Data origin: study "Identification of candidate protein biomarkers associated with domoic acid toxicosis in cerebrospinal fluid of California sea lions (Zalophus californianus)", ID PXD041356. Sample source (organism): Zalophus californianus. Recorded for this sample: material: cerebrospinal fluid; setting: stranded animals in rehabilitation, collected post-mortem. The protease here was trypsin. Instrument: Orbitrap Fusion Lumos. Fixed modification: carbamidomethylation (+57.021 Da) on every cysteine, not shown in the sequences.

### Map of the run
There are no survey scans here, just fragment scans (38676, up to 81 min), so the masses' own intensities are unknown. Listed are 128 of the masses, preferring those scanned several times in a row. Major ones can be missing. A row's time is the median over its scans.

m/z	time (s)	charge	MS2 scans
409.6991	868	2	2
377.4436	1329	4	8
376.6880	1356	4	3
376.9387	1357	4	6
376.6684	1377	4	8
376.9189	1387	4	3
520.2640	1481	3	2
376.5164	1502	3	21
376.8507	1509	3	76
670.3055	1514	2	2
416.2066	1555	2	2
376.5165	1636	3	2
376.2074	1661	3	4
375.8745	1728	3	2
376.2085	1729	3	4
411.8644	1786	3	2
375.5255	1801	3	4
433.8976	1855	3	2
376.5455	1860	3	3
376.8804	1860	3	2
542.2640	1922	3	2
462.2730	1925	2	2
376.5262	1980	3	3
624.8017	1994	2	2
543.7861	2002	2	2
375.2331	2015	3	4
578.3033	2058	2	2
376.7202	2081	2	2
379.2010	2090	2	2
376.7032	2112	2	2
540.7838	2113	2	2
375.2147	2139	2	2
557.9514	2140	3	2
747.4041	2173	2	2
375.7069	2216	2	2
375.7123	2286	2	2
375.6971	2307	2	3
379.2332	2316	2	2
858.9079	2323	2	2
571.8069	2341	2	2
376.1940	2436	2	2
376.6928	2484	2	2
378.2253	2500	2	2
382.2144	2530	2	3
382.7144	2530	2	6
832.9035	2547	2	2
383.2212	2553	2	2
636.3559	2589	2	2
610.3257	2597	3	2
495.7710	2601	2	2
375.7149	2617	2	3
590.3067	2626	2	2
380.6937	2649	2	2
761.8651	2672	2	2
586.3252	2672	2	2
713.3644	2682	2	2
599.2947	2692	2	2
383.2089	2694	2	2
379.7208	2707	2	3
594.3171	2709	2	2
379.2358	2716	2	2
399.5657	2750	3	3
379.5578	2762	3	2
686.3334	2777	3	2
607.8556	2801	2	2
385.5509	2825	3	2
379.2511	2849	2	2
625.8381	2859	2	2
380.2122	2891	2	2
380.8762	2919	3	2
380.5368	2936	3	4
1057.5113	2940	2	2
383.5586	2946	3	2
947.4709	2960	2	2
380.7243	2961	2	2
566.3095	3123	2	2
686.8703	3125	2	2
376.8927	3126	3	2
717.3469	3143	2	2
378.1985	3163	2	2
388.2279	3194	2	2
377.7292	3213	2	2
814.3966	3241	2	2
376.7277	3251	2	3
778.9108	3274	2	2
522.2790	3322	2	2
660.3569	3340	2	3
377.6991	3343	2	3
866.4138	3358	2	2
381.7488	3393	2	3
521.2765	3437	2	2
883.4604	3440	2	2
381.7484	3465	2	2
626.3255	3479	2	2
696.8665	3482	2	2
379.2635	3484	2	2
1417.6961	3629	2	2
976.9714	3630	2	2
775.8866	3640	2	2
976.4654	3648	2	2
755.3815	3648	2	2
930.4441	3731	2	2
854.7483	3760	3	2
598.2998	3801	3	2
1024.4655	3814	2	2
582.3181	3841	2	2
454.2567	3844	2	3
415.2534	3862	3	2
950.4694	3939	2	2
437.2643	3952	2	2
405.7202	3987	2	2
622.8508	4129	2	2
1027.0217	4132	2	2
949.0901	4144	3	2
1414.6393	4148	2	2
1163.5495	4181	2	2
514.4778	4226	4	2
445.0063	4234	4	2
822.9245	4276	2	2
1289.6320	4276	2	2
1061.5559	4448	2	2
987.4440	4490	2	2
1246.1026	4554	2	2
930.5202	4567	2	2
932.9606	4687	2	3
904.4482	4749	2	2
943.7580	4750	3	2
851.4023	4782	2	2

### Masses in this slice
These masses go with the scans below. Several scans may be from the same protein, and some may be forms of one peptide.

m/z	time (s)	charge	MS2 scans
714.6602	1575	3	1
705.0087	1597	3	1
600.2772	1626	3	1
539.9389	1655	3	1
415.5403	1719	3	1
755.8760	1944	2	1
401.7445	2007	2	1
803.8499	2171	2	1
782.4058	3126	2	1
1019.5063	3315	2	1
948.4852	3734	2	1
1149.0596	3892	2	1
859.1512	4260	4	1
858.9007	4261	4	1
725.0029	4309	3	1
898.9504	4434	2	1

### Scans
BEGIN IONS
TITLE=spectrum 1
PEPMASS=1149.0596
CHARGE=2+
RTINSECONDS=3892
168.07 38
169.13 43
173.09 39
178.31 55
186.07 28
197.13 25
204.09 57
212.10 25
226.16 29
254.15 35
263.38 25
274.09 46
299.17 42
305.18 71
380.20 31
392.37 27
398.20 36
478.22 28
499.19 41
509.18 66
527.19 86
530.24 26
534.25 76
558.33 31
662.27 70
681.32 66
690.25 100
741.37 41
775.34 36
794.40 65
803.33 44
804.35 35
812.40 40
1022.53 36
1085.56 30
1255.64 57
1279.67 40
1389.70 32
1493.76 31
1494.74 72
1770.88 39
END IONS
Peak annotations: y3 +GTK = 305.18, y5 +ND = 534.25, y6 +F = 681.32, y7 +L = 794.40, y14 = 1494.74, y16 +YI = 1770.88, b4 = 527.19, b5 +Y = 690.25, b6 +I = 803.33, y13-H2O = 1389.70, b4-H2O = 509.18, a4 = 499.19, int(QGL) = 299.17
ID: EMEHYISQGLSVQ(deam)LFNDGTK
Confidence in the match: moderate
Not ruled out: EMEHYISQGLSVQLFNDGTK picked at isotope +1 [very low]
A deamidated peptide is hard to tell from a heavier isotope of the unmodified one.

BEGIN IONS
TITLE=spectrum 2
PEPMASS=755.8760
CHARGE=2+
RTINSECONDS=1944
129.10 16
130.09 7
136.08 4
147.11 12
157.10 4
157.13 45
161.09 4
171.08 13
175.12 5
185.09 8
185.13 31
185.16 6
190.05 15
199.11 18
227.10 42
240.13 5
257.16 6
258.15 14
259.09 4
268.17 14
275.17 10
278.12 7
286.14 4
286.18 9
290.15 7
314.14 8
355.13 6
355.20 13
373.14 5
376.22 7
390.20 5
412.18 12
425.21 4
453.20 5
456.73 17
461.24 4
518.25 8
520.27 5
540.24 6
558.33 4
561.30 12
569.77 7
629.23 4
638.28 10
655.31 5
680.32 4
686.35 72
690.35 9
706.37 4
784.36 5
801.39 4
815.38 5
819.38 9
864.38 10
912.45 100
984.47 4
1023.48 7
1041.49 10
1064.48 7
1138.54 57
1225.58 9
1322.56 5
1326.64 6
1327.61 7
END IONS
Peak annotations: y1 +K = 147.11, y2 +Q = 275.17, y3 +D = 390.20, y4 +A = 461.24, y5 +G = 518.25, y7 +PA = 686.35, y8 +E = 815.38, y9 +P = 912.45, y9++ = 456.73, y10 +E = 1041.49, y11 +P = 1138.54, y11++ = 569.77, y12 +S = 1225.58, y13 +T = 1326.64, b2 +AI = 185.13, b3 +T = 286.18, y1-H2O = 129.10, y1-NH3 = 130.09, y2-H2O = 257.16, y2-NH3 = 258.15, y10-H2O = 1023.48, y13-NH3++ = 655.31, b3-H2O = 268.17, b4-H2O = 355.20, a2 = 157.13, int(SP-CO) = 157.10, int(SP) = 185.09, int(PE-CO) = 199.11, int(PE) = 227.10, int(SPE) = 314.14, int(PAGAD) = 412.18, int(PEPE) = 453.20, int(PAGADQ) = 540.24
ID: AITSPEPEPAGADQK
Confidence in the match: very high

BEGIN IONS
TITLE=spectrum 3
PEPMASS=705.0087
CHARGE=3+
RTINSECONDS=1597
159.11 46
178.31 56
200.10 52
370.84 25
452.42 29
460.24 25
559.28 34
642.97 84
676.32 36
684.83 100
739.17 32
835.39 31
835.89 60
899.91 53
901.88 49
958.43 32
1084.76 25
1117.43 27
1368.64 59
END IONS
Peak annotations: y4 = 460.24, y12 = 1368.64, y12++ = 684.83, y15++ +DSV = 835.39, y16++ +E = 899.91, y17+++ +K = 642.97, b5 = 559.28, y12-NH3++ = 676.32, a2 = 159.11, y15++ iso1 = 835.89
ID: SVKEDSVPAEENRPDSPEK
Confidence in the match: high

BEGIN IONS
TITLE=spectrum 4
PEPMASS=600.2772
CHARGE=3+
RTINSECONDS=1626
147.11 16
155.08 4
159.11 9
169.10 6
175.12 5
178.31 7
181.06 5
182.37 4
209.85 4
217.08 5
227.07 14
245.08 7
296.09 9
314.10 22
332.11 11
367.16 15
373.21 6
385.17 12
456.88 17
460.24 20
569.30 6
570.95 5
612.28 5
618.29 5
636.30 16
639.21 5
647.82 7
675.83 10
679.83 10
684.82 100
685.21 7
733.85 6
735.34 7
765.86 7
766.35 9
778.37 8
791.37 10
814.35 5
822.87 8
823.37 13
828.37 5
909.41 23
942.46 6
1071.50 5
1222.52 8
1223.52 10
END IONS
Compared with scan 3, this peptide measures about 314.19 Da lighter. Recurring here: that scan's y4 and y12++. Shifted by that mass: that scan's b5 to 245.08 (b2 here).
Peak annotations: y1 +K = 147.11, y3 +PE = 373.21, y4 +S = 460.24, y8 = 942.46, y9 +E = 1071.50, y11++ +AE = 636.30, y12++ +P = 684.82, b2 +ED = 245.08, b3 +S = 332.11, b2-H2O = 227.07, b3-H2O = 314.10, a2 = 217.08, int(PA) = 169.10
ID: EDSVPAEENRPDSPEK
Confidence in the match: very high

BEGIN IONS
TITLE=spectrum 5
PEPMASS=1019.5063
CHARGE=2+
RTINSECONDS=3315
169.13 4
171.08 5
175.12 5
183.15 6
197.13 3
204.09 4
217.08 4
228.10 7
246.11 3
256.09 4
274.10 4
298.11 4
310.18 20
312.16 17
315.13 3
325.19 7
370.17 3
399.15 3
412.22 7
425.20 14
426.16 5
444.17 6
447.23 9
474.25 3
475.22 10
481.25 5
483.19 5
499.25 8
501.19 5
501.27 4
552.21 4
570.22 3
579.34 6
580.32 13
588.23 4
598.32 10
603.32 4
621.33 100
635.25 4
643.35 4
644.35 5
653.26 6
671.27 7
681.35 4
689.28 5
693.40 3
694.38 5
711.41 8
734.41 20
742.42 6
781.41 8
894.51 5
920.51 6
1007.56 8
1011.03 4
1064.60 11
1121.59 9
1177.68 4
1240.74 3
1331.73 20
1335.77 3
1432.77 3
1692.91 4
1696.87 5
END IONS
Peak annotations: y2 +YK = 310.18, y3 +D = 425.20, y5 +PV = 621.33, y6 +I = 734.41, y8 +SV = 920.51, y9 +S = 1007.56, y10 +N = 1121.59, y12 +PI = 1331.73, y13 +T = 1432.77, b3 +STG = 246.11, y5-H2O = 603.32, b2-H2O = 171.08, b3-H2O = 228.10, b4-H2O = 315.13, b5-H2O = 444.17, b6-H2O = 501.19, b7-H2O = 588.23, b8-H2O = 689.28, int(PV-CO) = 169.13, int(PV) = 197.13, int(SE) = 217.08, int(GSE-H2O) = 256.09, int(GSE) = 274.10, int(PVD) = 312.16, int(PIN) = 325.19, int(PINS) = 412.22, int(PVDY) = 475.22, int(PINSS) = 499.25, int(PINSSV) = 598.32
ID: STGSEGSTPINSSVIPVDYK
Confidence in the match: very high

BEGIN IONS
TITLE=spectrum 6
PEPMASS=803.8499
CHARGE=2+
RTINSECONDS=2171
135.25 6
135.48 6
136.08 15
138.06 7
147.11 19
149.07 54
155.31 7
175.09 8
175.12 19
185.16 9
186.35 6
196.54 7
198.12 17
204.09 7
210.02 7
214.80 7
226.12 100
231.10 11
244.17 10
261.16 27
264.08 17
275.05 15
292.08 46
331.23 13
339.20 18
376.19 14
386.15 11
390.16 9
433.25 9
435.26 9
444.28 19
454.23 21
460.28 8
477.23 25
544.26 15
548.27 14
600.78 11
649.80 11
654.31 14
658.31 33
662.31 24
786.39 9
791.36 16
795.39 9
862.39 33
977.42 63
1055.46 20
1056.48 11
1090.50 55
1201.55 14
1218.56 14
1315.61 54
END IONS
Peak annotations: y1 +K = 147.11, y2 +N = 261.16, y3 +D = 376.19, y4 +T = 477.23, y5 +A = 548.27, y6 +N = 662.31, y7 +E = 791.36, y8 +A = 862.39, y9 +D = 977.42, y10 +I = 1090.50, y11 +Q = 1218.56, y12 +P = 1315.61, y12++ = 658.31, b2 +MC = 292.08, y11-NH3 = 1201.55, y11-H2O++ = 600.78, y12-NH3++ = 649.80, a2 = 264.08, int(PQ-CO) = 198.12, int(PQ) = 226.12, int(PQI) = 339.20, int(PQID) = 454.23, int(PQIDAE) = 654.31
ID: MCPQIDAENATDNK
Confidence in the match: very high

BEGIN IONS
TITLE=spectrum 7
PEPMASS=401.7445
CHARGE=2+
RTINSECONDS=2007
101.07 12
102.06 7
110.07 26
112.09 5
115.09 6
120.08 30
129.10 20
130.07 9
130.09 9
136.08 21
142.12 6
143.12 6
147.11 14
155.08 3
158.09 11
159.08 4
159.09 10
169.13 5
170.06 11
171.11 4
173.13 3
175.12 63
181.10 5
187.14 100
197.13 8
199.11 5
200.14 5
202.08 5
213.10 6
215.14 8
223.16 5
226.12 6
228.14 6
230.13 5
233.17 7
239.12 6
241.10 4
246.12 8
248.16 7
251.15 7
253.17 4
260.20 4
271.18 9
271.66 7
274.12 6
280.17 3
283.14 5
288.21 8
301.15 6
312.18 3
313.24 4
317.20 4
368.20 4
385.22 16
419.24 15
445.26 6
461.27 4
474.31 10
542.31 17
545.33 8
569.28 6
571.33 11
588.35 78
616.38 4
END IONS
Peak annotations: y1 +R = 175.12, y2 +L = 288.21, y4 +SV = 474.31, y5 +N = 588.35, b2 +TI = 215.14, y1-NH3 = 158.09, y2-NH3 = 271.18, y5-NH3 = 571.33, b2-H2O = 197.13, a2 = 187.14, int(IN-CO) = 200.14, int(NS) = 202.08, int(IN) = 228.14, int(NSV-H2O) = 283.14, int(NSV) = 301.15, Imm-R-NH3 = 112.09
ID: TINSVLR
Confidence in the match: high

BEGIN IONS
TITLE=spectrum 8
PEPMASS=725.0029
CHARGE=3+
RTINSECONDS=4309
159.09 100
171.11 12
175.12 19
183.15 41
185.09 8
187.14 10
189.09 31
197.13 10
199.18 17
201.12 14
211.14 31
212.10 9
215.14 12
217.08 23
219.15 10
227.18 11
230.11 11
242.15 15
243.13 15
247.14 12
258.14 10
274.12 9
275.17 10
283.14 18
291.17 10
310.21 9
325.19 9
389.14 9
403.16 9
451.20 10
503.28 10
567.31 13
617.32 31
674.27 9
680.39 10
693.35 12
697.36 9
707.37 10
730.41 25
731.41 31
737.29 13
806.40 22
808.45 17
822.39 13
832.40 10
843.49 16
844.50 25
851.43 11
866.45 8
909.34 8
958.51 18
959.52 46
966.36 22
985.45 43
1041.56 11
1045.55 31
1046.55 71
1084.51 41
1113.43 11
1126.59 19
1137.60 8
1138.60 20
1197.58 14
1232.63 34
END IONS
Peak annotations: none
ID: unknown
Part of the spectrum fits: SEWSDLLNDLQK [z=2] - b2 = 217.08, y2 = 275.17, b3 = 403.16, y4 = 503.28, y5 = 617.32, y6 = 730.41, y7 = 843.49, y8 = 958.51, y9 = 1045.55

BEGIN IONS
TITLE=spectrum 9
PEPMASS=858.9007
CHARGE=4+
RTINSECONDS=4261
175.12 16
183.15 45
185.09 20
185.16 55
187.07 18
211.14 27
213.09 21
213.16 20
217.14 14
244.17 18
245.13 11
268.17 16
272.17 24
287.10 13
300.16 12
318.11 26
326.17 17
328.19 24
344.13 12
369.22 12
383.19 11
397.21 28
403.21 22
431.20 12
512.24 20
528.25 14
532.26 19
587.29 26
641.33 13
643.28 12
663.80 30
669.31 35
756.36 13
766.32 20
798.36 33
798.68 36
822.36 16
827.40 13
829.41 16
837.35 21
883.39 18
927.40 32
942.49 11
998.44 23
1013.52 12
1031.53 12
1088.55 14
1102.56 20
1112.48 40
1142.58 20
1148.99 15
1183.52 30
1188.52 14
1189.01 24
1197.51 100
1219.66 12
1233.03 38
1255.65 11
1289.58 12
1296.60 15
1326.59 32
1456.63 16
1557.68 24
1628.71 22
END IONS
Peak annotations: y1 +R = 175.12, y2 +P = 272.17, y3 +M = 403.21, y4 +E = 532.26, y5 +H = 669.31, y6 +E = 798.36, y7 +E = 927.40, y8 +A = 998.44, y9 +N = 1112.48, y10 +A = 1183.52, y11 +L = 1296.60, y12 +C = 1456.63, y13 +T = 1557.68, y14 +A = 1628.71, y15++ +H = 883.39, y19++ = 1148.99, y19+++ = 766.32, y20++ +P = 1197.51, y20+++ = 798.68, y21++ +A = 1233.03, y21+++ = 822.36, y22++ +L = 1289.58, b2 +LV = 213.16, b3 +D = 328.19, y20-H2O++ = 1188.52, y20-NH3++ = 1189.01, a2 = 185.16, int(PL-CO) = 183.15, int(PS) = 185.09, int(GE) = 187.07, int(PL) = 211.14, int(DP) = 213.09, int(ML-CO) = 217.14, int(ML) = 245.13, int(PLG) = 268.17, int(LGE) = 300.16, int(GEM) = 318.11, int(DPL) = 326.17, int(DPLG) = 383.19, int(PLGE) = 397.21, int(LGEM) = 431.20, int(PLGEM) = 528.25, int(PLGEML) = 641.33
ID: LVDPLGEMLAPSWEEHATCLANAEEHEMPR
Confidence in the match: very high
Another precursor seems to contribute: EFGEIEAIELPMDPK [z=2] - y2 = 244.17, y5 = 587.29, y7 = 829.41, y8 = 942.49, y10 = 1142.58

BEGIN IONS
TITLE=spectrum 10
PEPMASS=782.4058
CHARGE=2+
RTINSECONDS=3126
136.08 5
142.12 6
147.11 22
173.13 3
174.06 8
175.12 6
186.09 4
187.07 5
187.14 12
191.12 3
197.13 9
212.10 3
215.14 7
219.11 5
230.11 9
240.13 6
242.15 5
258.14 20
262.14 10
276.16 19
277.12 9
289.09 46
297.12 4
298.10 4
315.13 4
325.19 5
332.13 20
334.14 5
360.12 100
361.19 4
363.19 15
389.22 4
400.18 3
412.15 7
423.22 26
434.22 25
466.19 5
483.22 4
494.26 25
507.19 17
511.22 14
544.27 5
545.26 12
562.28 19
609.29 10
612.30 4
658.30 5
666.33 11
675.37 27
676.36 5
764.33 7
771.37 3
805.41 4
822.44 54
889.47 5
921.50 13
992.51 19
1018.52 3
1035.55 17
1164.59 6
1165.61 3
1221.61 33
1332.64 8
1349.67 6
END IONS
Peak annotations: y1 +K = 147.11, y2 +D = 262.14, y3 +T = 363.19, y4 +A = 434.22, y5 +Q = 562.28, y6 +L = 675.37, y7 +F = 822.44, y8 +V = 921.50, y9 +N = 1035.55, y10 +E = 1164.59, y11 +G = 1221.61, y12 +Q = 1349.67, b2 +LT = 215.14, y5-H2O = 544.27, y5-NH3 = 545.26, y7-NH3 = 805.41, y9-NH3 = 1018.52, y12-NH3 = 1332.64, y12-H2O++ = 666.33, b2-H2O = 197.13, b3-H2O = 325.19, a2 = 187.14, int(QG) = 186.09, int(GE) = 187.07, int(TQ-H2O) = 212.10, int(TQ) = 230.11, int(LQ) = 242.15, int(QGE-H2O) = 297.12, int(QGE) = 315.13, int(NVF) = 361.19, int(FLQ) = 389.22, int(GENV) = 400.18
ID: LTQGENVFLQATDK
Confidence in the match: very high

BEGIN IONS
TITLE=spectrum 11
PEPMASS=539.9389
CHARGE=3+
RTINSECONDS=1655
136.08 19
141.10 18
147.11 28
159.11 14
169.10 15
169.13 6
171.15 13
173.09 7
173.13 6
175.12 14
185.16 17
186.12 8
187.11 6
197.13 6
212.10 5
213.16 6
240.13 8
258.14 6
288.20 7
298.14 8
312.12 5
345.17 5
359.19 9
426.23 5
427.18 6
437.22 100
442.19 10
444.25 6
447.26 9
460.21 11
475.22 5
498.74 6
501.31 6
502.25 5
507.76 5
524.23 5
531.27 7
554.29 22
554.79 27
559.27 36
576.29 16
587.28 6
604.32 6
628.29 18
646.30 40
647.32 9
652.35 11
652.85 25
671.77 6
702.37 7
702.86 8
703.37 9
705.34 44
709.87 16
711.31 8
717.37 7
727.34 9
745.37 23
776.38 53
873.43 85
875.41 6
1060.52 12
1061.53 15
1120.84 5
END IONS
Peak annotations: y1 +K = 147.11, y4 +NSV = 447.26, y5 +E = 576.29, y6 +E = 705.34, y7 +A = 776.38, y8 +P = 873.43, y8++ = 437.22, b2 +SV = 187.11, b4 +KE = 444.25, b5 +D = 559.27, b6 +S = 646.30, b7 +V = 745.37, b2-H2O = 169.10, b6-H2O = 628.29, b14-H2O++ = 727.34, a2 = 159.11, a5 = 531.27, a7 = 717.37, int(VP-CO) = 169.13, int(VP) = 197.13, int(KE-H2O) = 240.13, int(KE) = 258.14, int(PAE) = 298.14, int(PAEE) = 427.18, int(KEDS) = 460.21
ID: SVKEDSVPAEENSVK
Confidence in the match: very high

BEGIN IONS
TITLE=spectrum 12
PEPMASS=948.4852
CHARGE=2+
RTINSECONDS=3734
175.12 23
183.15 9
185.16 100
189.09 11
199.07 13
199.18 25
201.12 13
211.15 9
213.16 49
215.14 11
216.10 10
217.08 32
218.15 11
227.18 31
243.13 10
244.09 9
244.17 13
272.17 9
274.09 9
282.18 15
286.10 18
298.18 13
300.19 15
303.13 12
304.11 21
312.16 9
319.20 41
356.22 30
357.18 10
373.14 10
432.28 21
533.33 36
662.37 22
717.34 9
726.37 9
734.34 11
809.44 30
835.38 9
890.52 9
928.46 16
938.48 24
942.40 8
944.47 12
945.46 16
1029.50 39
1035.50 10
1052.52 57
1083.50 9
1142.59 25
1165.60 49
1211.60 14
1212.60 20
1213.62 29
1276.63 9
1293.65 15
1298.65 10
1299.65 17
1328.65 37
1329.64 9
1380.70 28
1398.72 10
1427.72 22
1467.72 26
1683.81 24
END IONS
Peak annotations: y2 +AK = 218.15, y3 +T = 319.20, y4 +L = 432.28, y5 +T = 533.33, y6 +E = 662.37, y7 +F = 809.44, y8 +E = 938.48, y9 +N = 1052.52, y10 +L = 1165.60, y11 +Q = 1293.65, y12 +S = 1380.70, y13 +S = 1467.72, y15 +SE = 1683.81, b2 +VI = 213.16, b3 +S = 300.19, y2-NH3 = 201.12, y9-NH3 = 1035.50, y11-NH3 = 1276.63, b3-H2O = 282.18, a2 = 185.16, int(SE-CO) = 189.09, int(SE-H2O) = 199.07, int(TL) = 215.14, int(SQ) = 216.10, int(SE) = 217.08, int(NE) = 244.09, int(SES-H2O) = 286.10, int(SSQ) = 303.13, int(SES) = 304.11, int(LNE) = 357.18
ID: VISESSQLNEFETLTAK
Confidence in the match: very high

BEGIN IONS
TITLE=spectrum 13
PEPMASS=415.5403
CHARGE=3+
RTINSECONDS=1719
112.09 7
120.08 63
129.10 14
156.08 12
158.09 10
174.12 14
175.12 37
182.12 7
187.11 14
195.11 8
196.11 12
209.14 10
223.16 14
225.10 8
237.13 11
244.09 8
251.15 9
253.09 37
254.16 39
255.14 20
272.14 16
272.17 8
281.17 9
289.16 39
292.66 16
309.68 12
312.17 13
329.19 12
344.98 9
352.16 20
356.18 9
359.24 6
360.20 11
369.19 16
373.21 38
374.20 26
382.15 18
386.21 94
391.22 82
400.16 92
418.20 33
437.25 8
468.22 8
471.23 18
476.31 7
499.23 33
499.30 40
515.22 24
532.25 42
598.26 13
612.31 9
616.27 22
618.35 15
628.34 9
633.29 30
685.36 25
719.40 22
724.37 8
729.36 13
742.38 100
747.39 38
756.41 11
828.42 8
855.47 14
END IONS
Peak annotations: y1 +R = 175.12, y2 +N = 289.16, y3 +E = 418.20, y4 +N = 532.25, y5 +T = 633.29, b3 +FDH = 400.16, b4 +V = 499.23, b5 +I = 612.31, y1-NH3 = 158.09, y2-NH3 = 272.14, y4-NH3 = 515.22, y5-NH3 = 616.27, y6-NH3 = 729.36, y7-NH3 = 828.42, b3-H2O = 382.15, a4 = 471.23, int(DHV) = 352.16, Imm-R-NH3 = 112.09, Imm-F = 120.08
ID: FDHVITNENR
Confidence in the match: very high
Another precursor seems to contribute: RPHLGGELGGPR [z=3] - b2 = 254.16, y2 = 272.17, y3 = 329.19, y4 = 386.21, b3 = 391.22, y5 = 499.30, b6 = 618.35, y6 = 628.34, y7 = 685.36, y8 = 742.38, b7 = 747.39, y9 = 855.47

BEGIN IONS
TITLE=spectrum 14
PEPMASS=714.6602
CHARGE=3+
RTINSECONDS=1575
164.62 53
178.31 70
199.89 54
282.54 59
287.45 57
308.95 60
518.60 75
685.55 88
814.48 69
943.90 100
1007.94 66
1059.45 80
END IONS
Peak annotations: none
ID: unidentified

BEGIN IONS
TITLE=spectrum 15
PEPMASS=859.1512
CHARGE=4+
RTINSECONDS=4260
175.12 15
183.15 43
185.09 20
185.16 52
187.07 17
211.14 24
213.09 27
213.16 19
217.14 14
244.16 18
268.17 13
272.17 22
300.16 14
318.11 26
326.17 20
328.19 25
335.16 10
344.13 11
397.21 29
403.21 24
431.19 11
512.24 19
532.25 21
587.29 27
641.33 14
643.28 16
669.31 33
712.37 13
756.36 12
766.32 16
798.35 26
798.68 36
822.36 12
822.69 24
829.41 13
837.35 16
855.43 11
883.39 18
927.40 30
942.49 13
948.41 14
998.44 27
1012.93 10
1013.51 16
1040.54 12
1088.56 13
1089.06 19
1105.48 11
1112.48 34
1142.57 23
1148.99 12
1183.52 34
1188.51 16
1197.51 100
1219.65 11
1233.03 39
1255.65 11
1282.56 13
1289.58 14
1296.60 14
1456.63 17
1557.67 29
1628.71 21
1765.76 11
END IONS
Peak annotations: y1 +R = 175.12, y2 +P = 272.17, y3 +M = 403.21, y4 +E = 532.25, y5 +H = 669.31, y5++ = 335.16, y6 +E = 798.35, y7 +E = 927.40, y8 +A = 998.44, y9 +N = 1112.48, y10 +A = 1183.52, y11 +L = 1296.60, y12 +C = 1456.63, y13 +T = 1557.67, y14 +A = 1628.71, y15 +H = 1765.76, y15++ = 883.39, y18++ +WEE = 1105.48, y19++ +S = 1148.99, y19+++ = 766.32, y20++ +P = 1197.51, y20+++ = 798.68, y21++ +A = 1233.03, y21+++ = 822.36, y22++ +L = 1289.58, b2 +LV = 213.16, b3 +D = 328.19, b8 = 855.43, y20-H2O++ = 1188.51, a2 = 185.16, int(PL-CO) = 183.15, int(PS) = 185.09, int(GE) = 187.07, int(PL) = 211.14, int(DP) = 213.09, int(PLG) = 268.17, int(LGE) = 300.16, int(GEM) = 318.11, int(DPL) = 326.17, int(PLGE) = 397.21, int(LGEM) = 431.19, int(PLGEML) = 641.33, y21+++ iso1 = 822.69
ID: LVDPLGEMLAPSWEEHATCLANAEEHEMPR picked at isotope +1
Confidence in the match: very high

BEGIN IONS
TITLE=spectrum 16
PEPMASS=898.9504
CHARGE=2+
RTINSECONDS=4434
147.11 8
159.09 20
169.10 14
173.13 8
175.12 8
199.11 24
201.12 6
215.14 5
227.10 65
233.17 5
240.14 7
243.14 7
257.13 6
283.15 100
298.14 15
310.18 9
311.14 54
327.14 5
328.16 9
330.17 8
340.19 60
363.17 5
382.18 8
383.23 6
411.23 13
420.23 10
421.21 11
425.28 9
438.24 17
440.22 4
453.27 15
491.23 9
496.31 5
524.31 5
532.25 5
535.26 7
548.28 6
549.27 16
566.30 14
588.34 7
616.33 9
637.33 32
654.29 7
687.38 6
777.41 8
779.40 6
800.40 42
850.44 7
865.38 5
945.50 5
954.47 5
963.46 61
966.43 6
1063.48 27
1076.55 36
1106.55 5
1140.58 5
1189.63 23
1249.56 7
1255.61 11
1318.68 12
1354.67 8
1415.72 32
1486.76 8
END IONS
Peak annotations: none
ID: unidentified

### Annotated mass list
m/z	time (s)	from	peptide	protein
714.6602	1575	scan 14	unassigned	-
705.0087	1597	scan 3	SVKEDSVPAEENRPDSPEK	BCAS1
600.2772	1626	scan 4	EDSVPAEENRPDSPEK	BCAS1
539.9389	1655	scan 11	SVKEDSVPAEENSVK	a variant or close relative of BCAS1
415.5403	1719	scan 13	FDHVITNENR	C1QB
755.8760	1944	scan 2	AITSPEPEPAGADQK	BCAS1
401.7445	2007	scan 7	TINSVLR	C1QB
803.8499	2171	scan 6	MCPQIDAENATDNK	KIF21A
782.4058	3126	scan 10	LTQGENVFLQATDK	C1QB
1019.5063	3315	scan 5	STGSEGSTPINSSVIPVDYK	PDE1C
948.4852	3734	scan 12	VISESSQLNEFETLTAK	KIF21A
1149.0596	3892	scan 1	EMEHYISQGLSVQ(deam)LFNDGTK (uncertain)	PGM3
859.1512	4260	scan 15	LVDPLGEMLAPSWEEHATCLANAEEHEMPR picked at isotope +1	PGM3
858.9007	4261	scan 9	LVDPLGEMLAPSWEEHATCLANAEEHEMPR	PGM3
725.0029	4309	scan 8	unassigned	-
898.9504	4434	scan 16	unassigned	-

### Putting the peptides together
- Scans 1, 9 and 15: 2 peptides of Phosphoacetylglucosamine mutase (PGM3, A0A6J2DR75). These scans cover residues 75-104 and 223-242 of its 542 residues.
- Scans 2, 3, 4 and 11: 4 peptides of Breast carcinoma-amplified sequence 1 isoform X6 (BCAS1, A0A6J2FD68) or of its close relatives.
- Scans 6 and 12: 2 peptides of Kinesin-like protein KIF21A (KIF21A, A0A6J2D2A0). These scans cover residues 266-296 of its 1701 residues.
- Scans 7, 10 and 13: 3 peptides of Complement C1q subcomponent subunit B (C1QB, A0A6J2C1N2). These scans cover residues 125-131, 138-147 and 212-225 of its 249 residues.